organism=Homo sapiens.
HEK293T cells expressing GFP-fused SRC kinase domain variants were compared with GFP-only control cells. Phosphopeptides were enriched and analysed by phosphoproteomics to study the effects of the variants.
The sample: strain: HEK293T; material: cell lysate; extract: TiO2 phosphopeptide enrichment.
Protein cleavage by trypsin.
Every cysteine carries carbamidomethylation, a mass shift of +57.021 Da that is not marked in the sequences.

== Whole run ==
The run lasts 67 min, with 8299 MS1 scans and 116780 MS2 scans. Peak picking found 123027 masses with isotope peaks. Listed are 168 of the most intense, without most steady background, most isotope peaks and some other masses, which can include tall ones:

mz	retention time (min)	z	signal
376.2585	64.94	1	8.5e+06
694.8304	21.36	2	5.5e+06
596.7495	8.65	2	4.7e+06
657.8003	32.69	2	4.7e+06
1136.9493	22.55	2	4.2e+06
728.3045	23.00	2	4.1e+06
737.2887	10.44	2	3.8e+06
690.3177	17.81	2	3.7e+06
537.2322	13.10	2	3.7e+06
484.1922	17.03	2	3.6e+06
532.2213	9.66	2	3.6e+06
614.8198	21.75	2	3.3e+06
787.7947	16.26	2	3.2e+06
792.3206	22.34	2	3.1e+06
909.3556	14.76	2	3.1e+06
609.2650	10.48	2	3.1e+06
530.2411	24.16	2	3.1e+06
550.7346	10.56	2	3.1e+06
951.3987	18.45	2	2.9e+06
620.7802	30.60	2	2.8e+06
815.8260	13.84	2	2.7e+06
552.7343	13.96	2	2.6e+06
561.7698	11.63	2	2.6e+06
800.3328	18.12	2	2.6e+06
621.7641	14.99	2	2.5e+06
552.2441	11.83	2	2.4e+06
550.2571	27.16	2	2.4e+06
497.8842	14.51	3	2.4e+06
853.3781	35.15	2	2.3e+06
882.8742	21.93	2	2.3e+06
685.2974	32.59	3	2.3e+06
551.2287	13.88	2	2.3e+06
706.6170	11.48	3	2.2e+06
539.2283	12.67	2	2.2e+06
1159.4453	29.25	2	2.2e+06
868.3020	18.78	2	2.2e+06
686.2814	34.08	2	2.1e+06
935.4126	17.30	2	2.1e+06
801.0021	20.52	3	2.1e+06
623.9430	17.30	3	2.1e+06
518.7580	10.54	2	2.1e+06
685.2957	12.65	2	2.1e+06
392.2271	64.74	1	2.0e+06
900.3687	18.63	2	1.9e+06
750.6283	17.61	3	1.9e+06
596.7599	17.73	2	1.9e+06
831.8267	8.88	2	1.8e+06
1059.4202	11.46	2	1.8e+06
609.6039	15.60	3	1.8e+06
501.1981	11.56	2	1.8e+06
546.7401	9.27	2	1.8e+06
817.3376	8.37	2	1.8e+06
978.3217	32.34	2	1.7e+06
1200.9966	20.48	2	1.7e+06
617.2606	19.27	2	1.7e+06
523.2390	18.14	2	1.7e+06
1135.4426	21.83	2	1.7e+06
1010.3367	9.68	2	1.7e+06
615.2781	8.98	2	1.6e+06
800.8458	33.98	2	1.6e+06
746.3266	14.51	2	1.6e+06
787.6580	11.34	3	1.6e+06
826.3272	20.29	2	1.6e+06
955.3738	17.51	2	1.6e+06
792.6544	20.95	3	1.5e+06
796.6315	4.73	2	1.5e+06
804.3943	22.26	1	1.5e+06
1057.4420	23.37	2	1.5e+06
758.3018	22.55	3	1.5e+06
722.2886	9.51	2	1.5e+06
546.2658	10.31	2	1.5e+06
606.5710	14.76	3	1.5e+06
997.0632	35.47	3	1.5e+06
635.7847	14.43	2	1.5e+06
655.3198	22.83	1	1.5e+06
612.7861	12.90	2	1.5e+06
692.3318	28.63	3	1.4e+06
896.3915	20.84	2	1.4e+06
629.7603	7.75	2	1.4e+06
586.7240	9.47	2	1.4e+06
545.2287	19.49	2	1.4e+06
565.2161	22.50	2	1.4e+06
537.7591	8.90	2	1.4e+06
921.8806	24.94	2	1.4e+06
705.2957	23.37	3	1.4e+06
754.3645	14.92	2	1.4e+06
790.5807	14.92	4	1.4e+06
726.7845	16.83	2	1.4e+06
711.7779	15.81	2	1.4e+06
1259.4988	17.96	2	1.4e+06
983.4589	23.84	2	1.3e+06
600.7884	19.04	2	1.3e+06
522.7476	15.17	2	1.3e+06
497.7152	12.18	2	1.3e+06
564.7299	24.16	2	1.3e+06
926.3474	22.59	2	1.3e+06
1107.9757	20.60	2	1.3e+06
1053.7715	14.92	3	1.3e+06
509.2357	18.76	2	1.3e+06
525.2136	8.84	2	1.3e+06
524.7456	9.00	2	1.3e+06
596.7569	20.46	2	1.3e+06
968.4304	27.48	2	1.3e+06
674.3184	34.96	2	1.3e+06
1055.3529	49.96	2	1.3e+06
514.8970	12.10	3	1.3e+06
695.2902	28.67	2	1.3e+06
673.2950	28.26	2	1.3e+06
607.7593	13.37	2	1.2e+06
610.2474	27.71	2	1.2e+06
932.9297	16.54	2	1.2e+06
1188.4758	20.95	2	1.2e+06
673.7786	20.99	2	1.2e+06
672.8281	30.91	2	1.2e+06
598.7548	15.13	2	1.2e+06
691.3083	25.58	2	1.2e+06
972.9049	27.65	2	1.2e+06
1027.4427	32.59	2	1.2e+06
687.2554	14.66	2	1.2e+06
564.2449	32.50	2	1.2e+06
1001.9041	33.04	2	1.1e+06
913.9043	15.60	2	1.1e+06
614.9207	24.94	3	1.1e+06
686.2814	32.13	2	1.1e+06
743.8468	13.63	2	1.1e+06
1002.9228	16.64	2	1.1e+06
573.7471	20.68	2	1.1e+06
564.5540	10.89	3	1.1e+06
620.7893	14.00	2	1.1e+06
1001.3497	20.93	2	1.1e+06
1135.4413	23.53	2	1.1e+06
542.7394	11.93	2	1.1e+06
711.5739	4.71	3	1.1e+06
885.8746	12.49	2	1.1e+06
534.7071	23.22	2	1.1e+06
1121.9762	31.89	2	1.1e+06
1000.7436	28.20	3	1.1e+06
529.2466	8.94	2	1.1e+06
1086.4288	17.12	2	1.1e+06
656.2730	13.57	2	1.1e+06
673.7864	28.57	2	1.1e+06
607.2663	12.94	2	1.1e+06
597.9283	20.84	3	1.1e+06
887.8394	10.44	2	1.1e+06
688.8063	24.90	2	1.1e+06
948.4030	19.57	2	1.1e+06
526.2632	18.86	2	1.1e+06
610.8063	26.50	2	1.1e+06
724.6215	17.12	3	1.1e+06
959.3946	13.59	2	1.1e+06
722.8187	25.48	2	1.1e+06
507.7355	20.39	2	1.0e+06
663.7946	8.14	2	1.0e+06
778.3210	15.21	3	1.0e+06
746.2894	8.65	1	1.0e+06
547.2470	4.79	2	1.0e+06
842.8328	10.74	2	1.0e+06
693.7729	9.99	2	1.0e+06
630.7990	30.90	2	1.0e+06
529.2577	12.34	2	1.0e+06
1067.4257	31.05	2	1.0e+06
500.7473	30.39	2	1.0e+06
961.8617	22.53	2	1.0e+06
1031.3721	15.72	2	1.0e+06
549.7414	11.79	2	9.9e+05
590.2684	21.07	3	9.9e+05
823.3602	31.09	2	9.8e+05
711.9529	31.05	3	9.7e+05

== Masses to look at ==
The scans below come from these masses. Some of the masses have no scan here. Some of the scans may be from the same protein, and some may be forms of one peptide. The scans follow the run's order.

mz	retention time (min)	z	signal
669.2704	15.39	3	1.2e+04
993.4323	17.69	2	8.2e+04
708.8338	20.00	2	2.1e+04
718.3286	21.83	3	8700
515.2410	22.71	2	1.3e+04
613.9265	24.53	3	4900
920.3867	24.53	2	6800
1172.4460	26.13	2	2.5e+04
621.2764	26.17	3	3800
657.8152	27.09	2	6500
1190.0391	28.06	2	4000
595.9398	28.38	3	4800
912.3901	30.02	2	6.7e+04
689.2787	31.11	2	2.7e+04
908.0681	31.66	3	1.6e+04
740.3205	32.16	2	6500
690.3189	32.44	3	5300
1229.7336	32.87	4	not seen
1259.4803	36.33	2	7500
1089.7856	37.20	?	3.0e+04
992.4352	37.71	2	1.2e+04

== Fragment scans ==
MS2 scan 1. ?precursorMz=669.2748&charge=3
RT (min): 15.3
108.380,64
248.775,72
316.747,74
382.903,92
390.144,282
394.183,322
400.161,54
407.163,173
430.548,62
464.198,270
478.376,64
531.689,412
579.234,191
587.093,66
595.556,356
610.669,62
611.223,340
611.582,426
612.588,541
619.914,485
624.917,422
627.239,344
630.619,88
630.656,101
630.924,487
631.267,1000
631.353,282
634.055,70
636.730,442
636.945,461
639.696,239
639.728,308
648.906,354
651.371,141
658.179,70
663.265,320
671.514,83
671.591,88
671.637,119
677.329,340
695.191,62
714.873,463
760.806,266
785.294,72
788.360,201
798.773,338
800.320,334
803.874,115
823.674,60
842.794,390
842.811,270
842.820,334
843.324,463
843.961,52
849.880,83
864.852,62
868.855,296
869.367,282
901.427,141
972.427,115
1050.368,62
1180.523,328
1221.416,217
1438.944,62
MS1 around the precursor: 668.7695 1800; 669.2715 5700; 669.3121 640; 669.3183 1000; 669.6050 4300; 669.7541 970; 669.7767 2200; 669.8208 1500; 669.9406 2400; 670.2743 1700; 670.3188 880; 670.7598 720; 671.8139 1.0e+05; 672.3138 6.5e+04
Peptide candidates: {"DGPHGDY[Phospho]RGGEGPGHDFR": 0.90}
Peak labels: {"407.163": "b4", "464.198": "b5", "611.223": "b11++", "630.924": "y17+++", "639.728": "b12++", "663.265": "precursor-H2O+++", "785.294": "b15++", "800.320": "y14++", "842.811": "b16++", "868.855": "y15++", "1221.416": "b11"}

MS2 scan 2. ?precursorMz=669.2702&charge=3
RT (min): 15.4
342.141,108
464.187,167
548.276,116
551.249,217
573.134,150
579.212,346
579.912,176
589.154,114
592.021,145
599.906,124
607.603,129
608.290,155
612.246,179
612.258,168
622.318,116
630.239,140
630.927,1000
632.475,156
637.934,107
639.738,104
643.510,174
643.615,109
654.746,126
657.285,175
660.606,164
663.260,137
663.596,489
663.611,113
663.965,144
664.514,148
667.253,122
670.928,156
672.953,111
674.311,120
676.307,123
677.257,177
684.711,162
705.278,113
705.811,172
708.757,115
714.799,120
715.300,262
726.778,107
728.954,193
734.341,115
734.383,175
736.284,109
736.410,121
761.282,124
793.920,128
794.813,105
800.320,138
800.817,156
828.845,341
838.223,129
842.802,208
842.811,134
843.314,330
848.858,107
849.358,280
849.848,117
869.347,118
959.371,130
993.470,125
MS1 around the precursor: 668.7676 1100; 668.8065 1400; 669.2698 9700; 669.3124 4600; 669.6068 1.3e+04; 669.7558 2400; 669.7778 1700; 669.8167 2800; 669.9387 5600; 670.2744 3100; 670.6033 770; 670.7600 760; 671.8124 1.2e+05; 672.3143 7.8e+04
Same precursor as scan 1 and at about the same time. The peaks in common include that scan's b5, b12++, b16++, y14++ and y17+++.
Peptide candidates: {"DGPHGDY[Phospho]RGGEGPGHDFR": 0.90}
Peak labels: {"464.187": "b5", "579.212": "b6", "630.927": "y17+++", "639.738": "b12++", "663.260": "precursor-H2O+++", "663.596": "precursor-NH3+++", "705.278": "y12-H2O++", "800.320": "y14++", "800.817": "y14++ isotope", "842.811": "b16++"}

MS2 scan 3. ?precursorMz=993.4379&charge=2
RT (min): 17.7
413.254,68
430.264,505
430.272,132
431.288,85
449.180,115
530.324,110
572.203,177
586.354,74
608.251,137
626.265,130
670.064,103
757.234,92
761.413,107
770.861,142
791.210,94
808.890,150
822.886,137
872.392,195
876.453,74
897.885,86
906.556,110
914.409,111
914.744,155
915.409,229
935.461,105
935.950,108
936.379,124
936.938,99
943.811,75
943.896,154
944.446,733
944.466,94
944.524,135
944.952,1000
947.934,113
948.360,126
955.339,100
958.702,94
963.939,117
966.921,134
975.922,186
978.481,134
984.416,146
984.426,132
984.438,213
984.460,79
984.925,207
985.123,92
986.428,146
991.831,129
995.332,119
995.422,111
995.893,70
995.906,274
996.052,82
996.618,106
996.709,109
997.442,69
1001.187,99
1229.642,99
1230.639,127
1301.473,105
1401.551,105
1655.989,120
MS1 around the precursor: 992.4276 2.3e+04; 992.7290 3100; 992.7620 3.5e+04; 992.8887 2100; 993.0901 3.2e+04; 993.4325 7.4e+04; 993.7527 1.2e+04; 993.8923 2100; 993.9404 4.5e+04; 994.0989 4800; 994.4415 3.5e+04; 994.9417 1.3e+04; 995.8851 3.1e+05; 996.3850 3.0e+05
Peptide candidates: {"ASPSCSS[Phospho]PTRDSSGVPVSK": 0.45, "ASPSCS[Phospho]SPTRDSSGVPVSK": 0.15, "ASPS[Phospho]CSSPTRDSSGVPVSK": 0.15, "AS[Phospho]PSCSSPTRDSSGVPVSK": 0.05}
Peak labels under the best match: {"430.264": "y4", "572.203": "b6-H2O", "586.354": "y6", "608.251": "b12-H3PO4++", "757.234": "b7", "914.409": "y17++", "944.446": "precursor-H3PO4++", "944.952": "precursor-H3PO4++ isotope", "955.339": "b9", "984.426": "precursor-H2O++", "984.925": "precursor-NH3++", "1229.642": "y12", "1230.639": "y12 isotope"}

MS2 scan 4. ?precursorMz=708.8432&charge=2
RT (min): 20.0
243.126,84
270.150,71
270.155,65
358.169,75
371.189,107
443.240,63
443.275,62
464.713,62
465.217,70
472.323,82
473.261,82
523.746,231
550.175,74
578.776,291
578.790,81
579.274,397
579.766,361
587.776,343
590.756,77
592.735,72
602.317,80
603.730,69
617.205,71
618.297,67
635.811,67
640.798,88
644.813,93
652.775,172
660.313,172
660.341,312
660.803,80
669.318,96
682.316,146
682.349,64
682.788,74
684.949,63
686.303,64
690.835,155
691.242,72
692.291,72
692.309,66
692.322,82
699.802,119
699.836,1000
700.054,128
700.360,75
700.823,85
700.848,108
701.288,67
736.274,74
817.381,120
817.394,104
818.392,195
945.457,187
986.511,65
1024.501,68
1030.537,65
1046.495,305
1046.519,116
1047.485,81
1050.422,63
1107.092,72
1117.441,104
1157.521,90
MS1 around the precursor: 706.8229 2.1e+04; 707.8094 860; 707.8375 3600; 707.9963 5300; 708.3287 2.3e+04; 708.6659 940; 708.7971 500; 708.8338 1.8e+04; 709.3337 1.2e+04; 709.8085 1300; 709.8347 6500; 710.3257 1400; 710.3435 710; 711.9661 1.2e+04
Peptide candidates: {"ELQTQY[Phospho]DALKK": 0.90}
Peak labels: {"358.169": "QTQ internal", "371.189": "b3", "464.713": "y7-NH3++", "465.217": "y7-NH3++ isotope", "523.746": "y8++", "578.776": "y9-H2O++", "579.274": "y9-NH3++", "587.776": "y9++", "635.811": "y10-NH3++", "699.836": "precursor-H2O++", "817.381": "y6", "945.457": "y7", "1046.495": "y8", "1157.521": "y9-NH3"}

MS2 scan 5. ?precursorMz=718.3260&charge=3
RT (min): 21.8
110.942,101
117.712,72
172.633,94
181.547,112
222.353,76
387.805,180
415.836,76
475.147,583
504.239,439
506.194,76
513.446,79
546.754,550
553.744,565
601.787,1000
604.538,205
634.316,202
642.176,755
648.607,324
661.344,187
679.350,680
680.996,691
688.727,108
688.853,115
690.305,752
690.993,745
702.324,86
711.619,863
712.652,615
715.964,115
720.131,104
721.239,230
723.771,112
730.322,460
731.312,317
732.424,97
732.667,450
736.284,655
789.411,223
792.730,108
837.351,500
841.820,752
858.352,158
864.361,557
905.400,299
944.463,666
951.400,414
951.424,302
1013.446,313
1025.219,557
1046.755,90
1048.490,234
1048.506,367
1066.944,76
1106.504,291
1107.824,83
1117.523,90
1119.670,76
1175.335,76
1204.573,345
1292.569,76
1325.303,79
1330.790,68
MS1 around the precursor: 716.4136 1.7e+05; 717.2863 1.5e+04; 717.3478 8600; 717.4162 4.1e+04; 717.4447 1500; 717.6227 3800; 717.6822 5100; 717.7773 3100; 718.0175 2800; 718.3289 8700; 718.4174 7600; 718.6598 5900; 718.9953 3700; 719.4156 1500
Peptide candidates: {"KGTGLGY[Phospho]GHPGLASSEEAEGR": 0.90}
Peak labels: {"601.787": "y12++", "690.305": "y6", "712.652": "precursor-NH3+++", "864.361": "y8", "905.400": "y17++", "951.400": "b9", "1048.490": "y10"}

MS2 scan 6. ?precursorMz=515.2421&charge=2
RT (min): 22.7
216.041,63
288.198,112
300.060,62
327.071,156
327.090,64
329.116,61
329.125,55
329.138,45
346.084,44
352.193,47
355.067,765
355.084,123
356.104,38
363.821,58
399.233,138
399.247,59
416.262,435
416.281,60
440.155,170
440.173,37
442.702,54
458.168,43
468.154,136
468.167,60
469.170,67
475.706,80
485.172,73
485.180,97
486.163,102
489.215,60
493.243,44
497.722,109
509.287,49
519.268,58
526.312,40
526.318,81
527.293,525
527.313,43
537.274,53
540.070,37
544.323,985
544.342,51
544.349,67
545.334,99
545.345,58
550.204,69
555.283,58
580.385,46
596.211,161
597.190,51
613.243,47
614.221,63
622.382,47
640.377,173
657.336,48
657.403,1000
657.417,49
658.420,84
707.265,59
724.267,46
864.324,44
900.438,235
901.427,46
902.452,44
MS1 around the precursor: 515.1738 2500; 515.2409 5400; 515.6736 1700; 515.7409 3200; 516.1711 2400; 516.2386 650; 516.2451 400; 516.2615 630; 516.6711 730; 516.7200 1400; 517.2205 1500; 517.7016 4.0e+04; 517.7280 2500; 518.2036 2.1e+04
Peptide candidates: {"EY[Phospho]IQQLR": 0.90, "EY[Phospho]LQQLR": 0.10}
Peak labels under the best match: {"216.041": "imm. Y(ph)", "288.198": "y2", "355.067": "b2-H2O", "399.233": "y3-NH3", "416.262": "y3", "458.168": "a3", "468.154": "b3-H2O", "485.180": "Y[Phospho]IQ internal", "486.163": "b3", "526.312": "y4-H2O", "527.293": "y4-NH3", "544.323": "y4", "596.211": "b4-H2O", "597.190": "b4-NH3", "614.221": "b4", "640.377": "y5-NH3", "657.403": "y5", "724.267": "b5-H2O", "900.438": "y6"}

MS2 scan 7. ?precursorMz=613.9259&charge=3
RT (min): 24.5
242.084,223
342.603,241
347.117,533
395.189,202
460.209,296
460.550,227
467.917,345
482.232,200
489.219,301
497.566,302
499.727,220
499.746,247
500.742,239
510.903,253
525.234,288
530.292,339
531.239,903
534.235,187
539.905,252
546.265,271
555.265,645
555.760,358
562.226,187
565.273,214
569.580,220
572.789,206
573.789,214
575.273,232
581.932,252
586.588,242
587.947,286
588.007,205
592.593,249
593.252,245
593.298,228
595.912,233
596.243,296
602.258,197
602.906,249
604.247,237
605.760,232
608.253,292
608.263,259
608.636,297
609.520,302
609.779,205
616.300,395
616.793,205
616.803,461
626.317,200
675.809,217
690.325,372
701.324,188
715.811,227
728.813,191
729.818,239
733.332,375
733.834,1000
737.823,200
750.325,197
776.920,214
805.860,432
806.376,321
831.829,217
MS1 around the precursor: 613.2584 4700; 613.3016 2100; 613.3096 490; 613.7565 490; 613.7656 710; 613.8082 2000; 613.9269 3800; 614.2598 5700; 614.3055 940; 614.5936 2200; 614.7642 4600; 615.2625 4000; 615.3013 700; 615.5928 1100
Peptide candidates: {"DDGSSM[Oxidation]SFY[Phospho]VRPSPAK": 0.55}
Peak labels: {"572.789": "y9++", "592.593": "precursor-CH4SO+++", "608.253": "precursor-NH3+++", "616.300": "y10++", "616.803": "y10++ isotope", "733.332": "y12++"}

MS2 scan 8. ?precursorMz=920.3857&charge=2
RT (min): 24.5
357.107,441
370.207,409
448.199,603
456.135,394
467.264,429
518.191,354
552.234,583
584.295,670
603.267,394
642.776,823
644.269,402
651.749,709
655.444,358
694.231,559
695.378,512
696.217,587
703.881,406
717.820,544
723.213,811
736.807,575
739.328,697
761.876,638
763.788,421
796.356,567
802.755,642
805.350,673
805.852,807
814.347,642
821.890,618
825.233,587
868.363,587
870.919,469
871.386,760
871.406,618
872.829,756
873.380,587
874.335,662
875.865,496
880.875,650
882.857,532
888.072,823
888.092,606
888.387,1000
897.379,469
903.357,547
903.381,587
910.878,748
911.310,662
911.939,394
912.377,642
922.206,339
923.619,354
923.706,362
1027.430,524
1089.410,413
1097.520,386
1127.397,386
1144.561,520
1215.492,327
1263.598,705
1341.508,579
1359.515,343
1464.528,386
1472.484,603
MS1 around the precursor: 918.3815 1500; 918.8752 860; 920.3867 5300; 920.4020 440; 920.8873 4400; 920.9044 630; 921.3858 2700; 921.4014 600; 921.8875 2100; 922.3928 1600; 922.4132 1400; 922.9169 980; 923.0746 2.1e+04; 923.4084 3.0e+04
Peptide candidates: {"DDGSSM[Oxidation]SFY[Phospho]VRPSPAK": 0.45, "DDGSSM[Oxidation]SFYVRPS[Phospho]PAK": 0.10}
Peak labels under the best match: {"357.107": "b4-H2O", "696.217": "b7", "796.356": "y14-H2O++", "805.350": "y14++", "805.852": "y14++ isotope", "871.406": "precursor-H3PO4++", "888.387": "precursor-CH4SO++", "1144.561": "y9", "1341.508": "b11"}

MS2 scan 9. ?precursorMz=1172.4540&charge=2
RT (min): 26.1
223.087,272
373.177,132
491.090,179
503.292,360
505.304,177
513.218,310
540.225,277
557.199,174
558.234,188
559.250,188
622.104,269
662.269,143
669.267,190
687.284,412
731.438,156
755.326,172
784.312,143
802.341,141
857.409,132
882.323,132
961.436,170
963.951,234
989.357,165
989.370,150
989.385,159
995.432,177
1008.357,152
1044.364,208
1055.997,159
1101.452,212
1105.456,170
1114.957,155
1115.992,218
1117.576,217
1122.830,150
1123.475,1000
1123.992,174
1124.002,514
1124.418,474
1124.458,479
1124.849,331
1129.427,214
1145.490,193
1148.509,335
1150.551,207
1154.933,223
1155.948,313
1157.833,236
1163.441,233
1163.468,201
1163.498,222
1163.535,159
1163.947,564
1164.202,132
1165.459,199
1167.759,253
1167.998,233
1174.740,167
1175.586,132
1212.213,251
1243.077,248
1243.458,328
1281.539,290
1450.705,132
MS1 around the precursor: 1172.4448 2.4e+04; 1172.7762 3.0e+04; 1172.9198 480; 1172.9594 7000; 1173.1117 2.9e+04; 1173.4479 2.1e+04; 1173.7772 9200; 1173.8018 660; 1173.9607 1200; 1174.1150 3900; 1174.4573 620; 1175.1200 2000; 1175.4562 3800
Peptide candidates: {"EEGELEDGEIS[Phospho]DDDNNSQIR": 0.90}
Peak labels: {"503.292": "y4", "540.225": "b5-H2O", "558.234": "b5", "669.267": "b6-H2O", "687.284": "b6", "784.312": "b7-H2O", "961.436": "y8", "1101.452": "b10", "1123.475": "precursor-H3PO4++", "1145.490": "y10-H3PO4", "1163.441": "precursor-H2O++", "1163.947": "precursor-NH3++", "1243.458": "y10"}

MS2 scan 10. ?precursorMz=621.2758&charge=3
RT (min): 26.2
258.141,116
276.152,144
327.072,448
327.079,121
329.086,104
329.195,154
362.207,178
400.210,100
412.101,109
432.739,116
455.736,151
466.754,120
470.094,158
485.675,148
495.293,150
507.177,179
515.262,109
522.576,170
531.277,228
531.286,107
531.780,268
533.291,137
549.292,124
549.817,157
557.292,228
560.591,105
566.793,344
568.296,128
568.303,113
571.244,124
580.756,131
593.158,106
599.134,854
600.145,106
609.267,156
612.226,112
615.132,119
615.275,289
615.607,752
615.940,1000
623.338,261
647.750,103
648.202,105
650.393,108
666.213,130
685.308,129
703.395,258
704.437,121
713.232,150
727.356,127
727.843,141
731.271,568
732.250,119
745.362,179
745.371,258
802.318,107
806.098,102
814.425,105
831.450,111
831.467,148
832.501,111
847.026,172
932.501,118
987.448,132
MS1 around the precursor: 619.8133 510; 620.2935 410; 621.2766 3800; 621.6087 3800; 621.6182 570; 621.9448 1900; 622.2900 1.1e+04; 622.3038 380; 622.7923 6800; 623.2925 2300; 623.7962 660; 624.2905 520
Peptide candidates: {"EY[Phospho]DELAETQGKLEEK": 0.99}
Peak labels: {"258.141": "y2-H2O", "276.152": "y2", "466.754": "y8++", "470.094": "b3-H2O", "531.277": "y9++", "531.780": "y9++ isotope", "566.793": "y10++", "599.134": "b4-H2O", "615.275": "precursor-H2O+++", "615.607": "precursor-NH3+++", "615.940": "precursor-NH3+++ isotope", "623.338": "y11++", "703.395": "y6", "745.371": "y13++", "814.425": "y7-NH3", "831.450": "y7", "932.501": "y8"}

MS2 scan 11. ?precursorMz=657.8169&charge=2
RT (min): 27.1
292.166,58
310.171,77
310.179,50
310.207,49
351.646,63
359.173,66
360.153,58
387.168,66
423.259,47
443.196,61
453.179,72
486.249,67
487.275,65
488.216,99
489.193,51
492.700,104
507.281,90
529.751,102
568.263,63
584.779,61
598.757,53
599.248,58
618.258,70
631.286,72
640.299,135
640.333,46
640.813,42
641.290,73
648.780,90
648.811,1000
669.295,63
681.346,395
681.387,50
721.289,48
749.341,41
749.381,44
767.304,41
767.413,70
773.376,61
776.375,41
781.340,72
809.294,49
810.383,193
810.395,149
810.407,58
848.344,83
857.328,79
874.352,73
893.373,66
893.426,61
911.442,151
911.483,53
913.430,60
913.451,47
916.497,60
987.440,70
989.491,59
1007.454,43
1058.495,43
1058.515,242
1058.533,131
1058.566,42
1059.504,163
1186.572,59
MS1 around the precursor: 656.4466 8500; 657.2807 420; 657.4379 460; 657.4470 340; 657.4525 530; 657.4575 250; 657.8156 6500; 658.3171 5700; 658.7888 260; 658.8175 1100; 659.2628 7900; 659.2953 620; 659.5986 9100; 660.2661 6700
Peptide candidates: {"QQFTEEEIYK": 0.99}
Peak labels: {"292.166": "y2-H2O", "310.179": "y2", "387.168": "b3-NH3", "423.259": "y3", "488.216": "b4-NH3", "529.751": "y8++", "584.779": "y9-H2O++", "648.811": "precursor-H2O++", "681.346": "y5", "810.383": "y6", "874.352": "b7-H2O", "893.426": "y7-H2O", "911.442": "y7", "987.440": "b8-H2O", "1058.495": "y8", "1186.572": "y9"}

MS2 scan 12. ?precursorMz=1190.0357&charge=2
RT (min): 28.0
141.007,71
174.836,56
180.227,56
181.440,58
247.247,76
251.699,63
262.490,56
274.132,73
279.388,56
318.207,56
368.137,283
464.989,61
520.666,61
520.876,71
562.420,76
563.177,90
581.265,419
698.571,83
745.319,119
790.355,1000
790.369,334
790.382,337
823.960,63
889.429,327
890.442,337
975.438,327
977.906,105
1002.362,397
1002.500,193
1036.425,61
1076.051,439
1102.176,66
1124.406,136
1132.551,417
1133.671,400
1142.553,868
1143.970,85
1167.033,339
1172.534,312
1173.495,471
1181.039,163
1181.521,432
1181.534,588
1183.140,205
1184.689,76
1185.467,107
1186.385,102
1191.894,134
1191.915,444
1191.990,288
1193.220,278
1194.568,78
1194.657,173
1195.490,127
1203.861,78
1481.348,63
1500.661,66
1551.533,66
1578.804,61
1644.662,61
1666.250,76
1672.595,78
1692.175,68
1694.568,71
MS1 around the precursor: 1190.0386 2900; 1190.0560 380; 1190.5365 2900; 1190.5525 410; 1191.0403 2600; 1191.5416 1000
Peptide candidates: {"NDHLTSTTSS[Phospho]PGVIVPESSENK": 0.25, "NDHLTSTTS[Phospho]SPGVIVPESSENK": 0.15, "NDHLTS[Phospho]TTSSPGVIVPESSENK": 0.10, "NDHLTSTT[Phospho]SSPGVIVPESSENK": 0.05}
Peak labels under the best match: {"581.265": "b5", "790.355": "y7", "889.429": "y8", "1002.500": "y9", "1124.406": "b10", "1181.039": "precursor-H2O++", "1181.521": "precursor-NH3++"}

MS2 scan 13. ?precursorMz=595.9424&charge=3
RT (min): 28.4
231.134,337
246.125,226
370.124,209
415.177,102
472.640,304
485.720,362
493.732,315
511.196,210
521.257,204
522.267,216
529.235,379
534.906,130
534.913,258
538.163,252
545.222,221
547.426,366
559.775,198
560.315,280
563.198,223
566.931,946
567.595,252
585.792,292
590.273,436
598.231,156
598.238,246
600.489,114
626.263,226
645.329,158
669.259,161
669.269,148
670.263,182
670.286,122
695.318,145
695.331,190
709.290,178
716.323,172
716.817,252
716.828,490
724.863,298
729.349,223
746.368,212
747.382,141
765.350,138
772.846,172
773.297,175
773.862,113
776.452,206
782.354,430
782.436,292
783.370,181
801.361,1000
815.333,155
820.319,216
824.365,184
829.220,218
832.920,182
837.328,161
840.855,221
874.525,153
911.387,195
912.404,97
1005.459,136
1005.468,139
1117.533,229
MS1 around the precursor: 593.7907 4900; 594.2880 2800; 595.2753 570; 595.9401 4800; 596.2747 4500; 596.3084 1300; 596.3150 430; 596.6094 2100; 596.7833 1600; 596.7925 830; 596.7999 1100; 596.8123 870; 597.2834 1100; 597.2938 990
Peptide candidates: {"SPGLY[Phospho]AIEEGEQEKR": 0.99}
Peak labels: {"493.732": "y8-H2O++", "511.196": "PGLY[Phospho] internal", "560.315": "y4", "566.931": "y14+++", "585.792": "y10-H2O++", "590.273": "precursor-NH3+++", "598.231": "b5", "669.269": "b6", "695.318": "PGLY[Phospho]AI internal", "716.323": "y11++", "729.349": "y6-NH3", "746.368": "y6", "772.846": "y12++", "782.354": "b7", "801.361": "y13++", "911.387": "b8", "1117.533": "y9"}

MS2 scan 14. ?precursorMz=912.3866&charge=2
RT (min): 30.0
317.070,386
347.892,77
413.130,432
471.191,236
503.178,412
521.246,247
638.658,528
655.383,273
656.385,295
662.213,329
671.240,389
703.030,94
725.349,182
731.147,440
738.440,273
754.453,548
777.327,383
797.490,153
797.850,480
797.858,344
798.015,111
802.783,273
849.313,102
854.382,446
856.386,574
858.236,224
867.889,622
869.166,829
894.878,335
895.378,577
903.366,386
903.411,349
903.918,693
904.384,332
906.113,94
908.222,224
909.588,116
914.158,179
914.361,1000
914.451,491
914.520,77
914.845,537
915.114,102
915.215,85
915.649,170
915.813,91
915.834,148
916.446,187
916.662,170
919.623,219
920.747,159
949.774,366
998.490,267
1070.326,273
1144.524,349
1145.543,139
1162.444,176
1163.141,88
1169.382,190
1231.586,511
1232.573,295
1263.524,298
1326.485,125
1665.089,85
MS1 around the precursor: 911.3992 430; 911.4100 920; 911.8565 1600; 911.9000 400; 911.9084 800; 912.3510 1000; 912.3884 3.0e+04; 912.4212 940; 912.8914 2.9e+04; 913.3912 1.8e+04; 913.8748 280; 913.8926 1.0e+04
Peptide candidates: {"DDGSSMSFY[Phospho]VRPSPAK": 0.50, "DDGSSMS[Phospho]FYVRPSPAK": 0.05}
Peak labels under the best match: {"655.383": "y6", "662.213": "b7-H2O", "754.453": "y7", "903.366": "precursor-H2O++", "1070.326": "b9", "1169.382": "b10", "1231.586": "y10"}

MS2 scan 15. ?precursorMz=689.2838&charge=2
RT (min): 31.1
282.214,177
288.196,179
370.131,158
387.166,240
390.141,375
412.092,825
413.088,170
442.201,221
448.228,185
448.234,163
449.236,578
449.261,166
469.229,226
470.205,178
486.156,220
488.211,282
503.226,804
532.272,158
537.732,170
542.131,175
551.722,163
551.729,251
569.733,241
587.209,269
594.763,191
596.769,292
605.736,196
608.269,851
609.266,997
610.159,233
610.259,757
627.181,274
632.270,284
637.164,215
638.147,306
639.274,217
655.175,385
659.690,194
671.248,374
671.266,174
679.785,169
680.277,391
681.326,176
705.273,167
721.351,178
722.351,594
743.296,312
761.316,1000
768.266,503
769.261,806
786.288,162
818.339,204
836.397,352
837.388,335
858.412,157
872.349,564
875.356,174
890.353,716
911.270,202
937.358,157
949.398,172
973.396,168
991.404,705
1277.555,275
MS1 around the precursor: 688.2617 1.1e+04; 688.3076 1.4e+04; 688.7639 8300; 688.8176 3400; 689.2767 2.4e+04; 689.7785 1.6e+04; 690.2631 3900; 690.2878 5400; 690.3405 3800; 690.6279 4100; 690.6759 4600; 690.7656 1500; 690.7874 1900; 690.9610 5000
Peptide candidates: {"[Gln->pyro-Glu]-QQFTEEEIY[Phospho]K": 0.99}
Peak labels: {"387.166": "b3", "390.141": "y2", "470.205": "b4-H2O", "488.211": "b4", "503.226": "y3", "569.733": "y8++", "632.270": "y4", "680.277": "precursor-H2O++", "743.296": "y5-H2O", "761.316": "y5", "872.349": "y6-H2O", "875.356": "b7", "890.353": "y6", "973.396": "y7-H2O", "991.404": "y7"}

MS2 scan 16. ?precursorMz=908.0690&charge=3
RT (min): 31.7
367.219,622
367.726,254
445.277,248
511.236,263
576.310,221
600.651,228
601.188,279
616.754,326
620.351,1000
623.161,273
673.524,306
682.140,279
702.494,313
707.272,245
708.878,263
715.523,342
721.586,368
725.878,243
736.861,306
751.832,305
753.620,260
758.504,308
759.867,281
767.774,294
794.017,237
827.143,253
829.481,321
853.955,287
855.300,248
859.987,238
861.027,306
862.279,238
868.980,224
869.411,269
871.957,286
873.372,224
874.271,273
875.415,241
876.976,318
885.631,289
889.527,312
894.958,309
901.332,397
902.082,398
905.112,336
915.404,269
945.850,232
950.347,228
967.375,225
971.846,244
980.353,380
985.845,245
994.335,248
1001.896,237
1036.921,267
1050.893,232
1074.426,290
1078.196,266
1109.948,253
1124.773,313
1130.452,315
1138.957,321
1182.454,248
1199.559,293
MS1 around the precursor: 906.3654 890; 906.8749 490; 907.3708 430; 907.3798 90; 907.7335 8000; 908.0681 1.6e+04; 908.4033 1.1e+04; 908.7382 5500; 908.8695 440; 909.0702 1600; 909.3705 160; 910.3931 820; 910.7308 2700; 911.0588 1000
Peptide candidates: no confident match

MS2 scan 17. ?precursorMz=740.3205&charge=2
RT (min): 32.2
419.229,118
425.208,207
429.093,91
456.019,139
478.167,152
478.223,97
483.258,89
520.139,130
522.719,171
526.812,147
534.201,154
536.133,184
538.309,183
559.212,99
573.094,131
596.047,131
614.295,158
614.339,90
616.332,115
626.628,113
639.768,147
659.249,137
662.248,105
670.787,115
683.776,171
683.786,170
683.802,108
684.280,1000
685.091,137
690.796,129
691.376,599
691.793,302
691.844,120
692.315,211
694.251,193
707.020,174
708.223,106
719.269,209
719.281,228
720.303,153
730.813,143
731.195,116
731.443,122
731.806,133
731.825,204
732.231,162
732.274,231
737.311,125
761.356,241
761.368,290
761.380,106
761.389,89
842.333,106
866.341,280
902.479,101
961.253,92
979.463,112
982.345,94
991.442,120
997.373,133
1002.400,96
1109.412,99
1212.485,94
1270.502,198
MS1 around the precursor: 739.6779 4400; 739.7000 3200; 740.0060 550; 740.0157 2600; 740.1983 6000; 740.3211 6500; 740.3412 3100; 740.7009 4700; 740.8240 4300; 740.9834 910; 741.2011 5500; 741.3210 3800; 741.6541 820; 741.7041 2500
Peptide candidates: {"LPGSQMFGY[Phospho]GQSK": 0.99}
Peak labels: {"419.229": "y4", "483.258": "b5", "614.295": "b6", "662.248": "y5", "683.776": "y12++", "719.281": "y6", "731.806": "precursor-NH3++", "761.368": "b7", "866.341": "y7", "997.373": "y8", "1212.485": "y10"}

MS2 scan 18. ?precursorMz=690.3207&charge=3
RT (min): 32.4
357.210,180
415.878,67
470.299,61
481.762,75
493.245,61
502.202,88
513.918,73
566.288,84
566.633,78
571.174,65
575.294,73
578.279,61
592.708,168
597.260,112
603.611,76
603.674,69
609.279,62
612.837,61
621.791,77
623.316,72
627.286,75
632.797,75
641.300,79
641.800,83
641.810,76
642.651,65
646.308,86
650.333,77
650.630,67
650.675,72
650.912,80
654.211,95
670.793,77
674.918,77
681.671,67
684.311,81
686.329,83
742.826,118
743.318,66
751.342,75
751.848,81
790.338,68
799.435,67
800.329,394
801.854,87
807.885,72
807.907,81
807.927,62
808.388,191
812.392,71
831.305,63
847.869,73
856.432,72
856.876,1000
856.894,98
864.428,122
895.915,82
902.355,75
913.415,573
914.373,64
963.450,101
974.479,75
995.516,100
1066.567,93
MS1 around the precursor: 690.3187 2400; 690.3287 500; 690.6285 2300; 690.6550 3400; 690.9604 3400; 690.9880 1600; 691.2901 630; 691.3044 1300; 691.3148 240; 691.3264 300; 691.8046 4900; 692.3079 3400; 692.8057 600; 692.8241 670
Peptide candidates: {"GSVILDSGHLSTASS[Phospho]SDDLK": 0.50, "GSVILDSGHLSTASSS[Phospho]DDLK": 0.25, "GSVILDSGHLSTAS[Phospho]SSDDLK": 0.25}
Peak labels under the best match: {"357.210": "b4", "470.299": "b5", "502.202": "y9++", "575.294": "b12-H2O++", "609.279": "y17+++", "621.791": "y12-H3PO4++", "646.308": "y6-H3PO4", "670.793": "y12++", "684.311": "precursor-H2O+++", "742.826": "y14++", "751.342": "y15-H3PO4++", "751.848": "y15-H3PO4++ isotope", "790.338": "b16++", "800.329": "y15++", "807.885": "y16-H3PO4++", "831.305": "y7", "847.869": "b17++", "856.876": "y16++", "864.428": "y17-H3PO4++", "902.355": "y8", "913.415": "y17++", "1066.567": "b11"}

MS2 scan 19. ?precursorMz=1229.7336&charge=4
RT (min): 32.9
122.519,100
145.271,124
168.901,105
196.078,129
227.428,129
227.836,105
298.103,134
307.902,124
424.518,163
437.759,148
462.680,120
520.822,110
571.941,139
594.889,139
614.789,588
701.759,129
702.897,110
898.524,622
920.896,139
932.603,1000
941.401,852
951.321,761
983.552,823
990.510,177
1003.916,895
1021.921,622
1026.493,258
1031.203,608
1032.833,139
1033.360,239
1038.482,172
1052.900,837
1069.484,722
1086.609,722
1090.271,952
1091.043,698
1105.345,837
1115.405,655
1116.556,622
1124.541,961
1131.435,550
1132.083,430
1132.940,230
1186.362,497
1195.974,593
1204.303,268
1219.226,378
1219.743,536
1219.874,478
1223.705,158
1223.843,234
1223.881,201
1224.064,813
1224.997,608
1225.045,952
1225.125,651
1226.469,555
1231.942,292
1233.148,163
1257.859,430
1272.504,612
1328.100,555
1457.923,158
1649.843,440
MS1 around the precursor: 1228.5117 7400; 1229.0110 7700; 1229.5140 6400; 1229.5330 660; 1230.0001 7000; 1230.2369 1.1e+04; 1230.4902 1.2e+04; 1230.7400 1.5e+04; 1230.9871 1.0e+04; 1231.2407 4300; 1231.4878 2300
Peptide candidates: no peptide assigned

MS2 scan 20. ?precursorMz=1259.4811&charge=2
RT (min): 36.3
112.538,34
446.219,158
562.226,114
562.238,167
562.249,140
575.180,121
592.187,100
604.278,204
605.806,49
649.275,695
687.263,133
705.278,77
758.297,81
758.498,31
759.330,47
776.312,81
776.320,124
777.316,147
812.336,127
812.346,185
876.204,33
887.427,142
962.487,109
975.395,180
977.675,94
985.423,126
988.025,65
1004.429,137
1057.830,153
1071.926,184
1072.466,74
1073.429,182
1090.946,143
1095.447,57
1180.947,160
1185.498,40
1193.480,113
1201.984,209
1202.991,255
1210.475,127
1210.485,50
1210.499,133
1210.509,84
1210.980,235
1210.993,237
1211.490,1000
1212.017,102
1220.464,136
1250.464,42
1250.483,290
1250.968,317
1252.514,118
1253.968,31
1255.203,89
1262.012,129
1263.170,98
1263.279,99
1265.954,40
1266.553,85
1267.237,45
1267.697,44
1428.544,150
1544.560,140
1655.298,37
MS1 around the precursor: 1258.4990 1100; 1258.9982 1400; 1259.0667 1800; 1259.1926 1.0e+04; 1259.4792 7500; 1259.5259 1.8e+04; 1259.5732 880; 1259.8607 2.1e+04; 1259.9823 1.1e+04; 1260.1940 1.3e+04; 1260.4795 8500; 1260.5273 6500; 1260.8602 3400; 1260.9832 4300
Peptide candidates: {"EMDESLANLS[Phospho]EDEYYSEEER": 0.90}
Peak labels: {"562.249": "y4", "592.187": "b5", "649.275": "y5", "687.263": "b6-H2O", "705.278": "b6", "758.297": "b7-H2O", "776.312": "b7", "812.346": "y6", "975.395": "y7", "985.423": "b9-H2O", "1071.926": "y17++", "1072.466": "b10-H3PO4", "1210.485": "precursor-H3PO4++", "1250.464": "precursor-H2O++", "1250.968": "precursor-NH3++"}

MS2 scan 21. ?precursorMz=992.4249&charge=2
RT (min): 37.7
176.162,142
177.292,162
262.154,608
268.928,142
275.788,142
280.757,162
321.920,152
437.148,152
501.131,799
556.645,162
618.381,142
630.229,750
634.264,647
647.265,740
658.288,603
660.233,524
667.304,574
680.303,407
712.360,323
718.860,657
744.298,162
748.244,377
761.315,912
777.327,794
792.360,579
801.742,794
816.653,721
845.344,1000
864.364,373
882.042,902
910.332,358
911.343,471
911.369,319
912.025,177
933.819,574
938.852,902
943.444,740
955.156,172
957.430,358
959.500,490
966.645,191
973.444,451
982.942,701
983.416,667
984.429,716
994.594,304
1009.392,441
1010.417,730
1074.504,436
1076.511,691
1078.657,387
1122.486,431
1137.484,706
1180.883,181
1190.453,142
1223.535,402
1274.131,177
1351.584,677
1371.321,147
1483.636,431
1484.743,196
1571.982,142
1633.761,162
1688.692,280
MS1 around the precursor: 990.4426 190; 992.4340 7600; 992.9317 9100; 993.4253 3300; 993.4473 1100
Peptide candidates: {"ALDSDMQTLVY[Phospho]ENYNK": 0.90}
Peak labels: {"667.304": "y5", "744.298": "b7-NH3", "761.315": "b7", "845.344": "b8-NH3", "910.332": "y6", "943.444": "precursor-H3PO4++", "957.430": "b9-H2O", "983.416": "precursor-H2O++", "1009.392": "y7", "1074.504": "b10", "1122.486": "y8", "1223.535": "y9", "1351.584": "y10"}

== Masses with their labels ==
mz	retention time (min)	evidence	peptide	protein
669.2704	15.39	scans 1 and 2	DGPHGDY[Phospho]RGGEGPGHDFR	RBM6
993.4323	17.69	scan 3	ASPSCSS[Phospho]PTRDSSGVPVSK (site uncertain)	NOPCHAP1
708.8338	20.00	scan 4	ELQTQY[Phospho]DALKK	MYO18A
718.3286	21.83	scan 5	KGTGLGY[Phospho]GHPGLASSEEAEGR	RBM6
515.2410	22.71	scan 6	EY[Phospho]IQQLR	MRPL22 (or a close relative)
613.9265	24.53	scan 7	DDGSSM[Oxidation]SFY[Phospho]VRPSPAK (uncertain)	TERF2IP, if the peptide is right
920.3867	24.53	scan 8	DDGSSM[Oxidation]SFY[Phospho]VRPSPAK (only a guess)	TERF2IP, if the peptide is right
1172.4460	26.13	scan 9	EEGELEDGEIS[Phospho]DDDNNSQIR	ZFC3H1
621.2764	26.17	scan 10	EY[Phospho]DELAETQGKLEEK	KDM1A
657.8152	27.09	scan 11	QQFTEEEIYK	PAF1
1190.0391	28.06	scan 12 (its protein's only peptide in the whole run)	NDHLTSTTSS[Phospho]PGVIVPESSENK (only a guess)	GMNN, if the peptide is right (rests on one peptide)
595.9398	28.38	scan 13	SPGLY[Phospho]AIEEGEQEKR	NRDE2
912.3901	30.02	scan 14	DDGSSMSFY[Phospho]VRPSPAK (uncertain)	TERF2IP, if the peptide is right
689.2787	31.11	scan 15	[Gln->pyro-Glu]-QQFTEEEIY[Phospho]K	PAF1
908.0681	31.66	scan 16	unassigned	-
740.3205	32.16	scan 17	LPGSQMFGY[Phospho]GQSK	RBM6
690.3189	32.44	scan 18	GSVILDSGHLSTASS[Phospho]SDDLK (site uncertain)	MYO18A
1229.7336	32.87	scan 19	unassigned	-
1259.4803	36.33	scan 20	EMDESLANLS[Phospho]EDEYYSEEER	KDM1A
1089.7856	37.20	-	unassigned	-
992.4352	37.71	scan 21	ALDSDMQTLVY[Phospho]ENYNK	VPS51

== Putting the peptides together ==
- Scans 1, 2, 5 and 17: 3 peptides of RNA-binding protein 6 (RBM6, P78332). These scans cover residues 79-96, 413-425 and 1066-1086 of its 1123 residues.
- Scans 4 and 18: 2 peptides of Unconventional myosin-XVIIIa (MYO18A, Q92614). These scans cover residues 88-107 and 1328-1338 of its 2054 residues.
- Scans 10 and 20: 2 peptides of Lysine-specific histone demethylase 1A (KDM1A, O60341). These scans cover residues 122-141 and 493-507 of its 852 residues.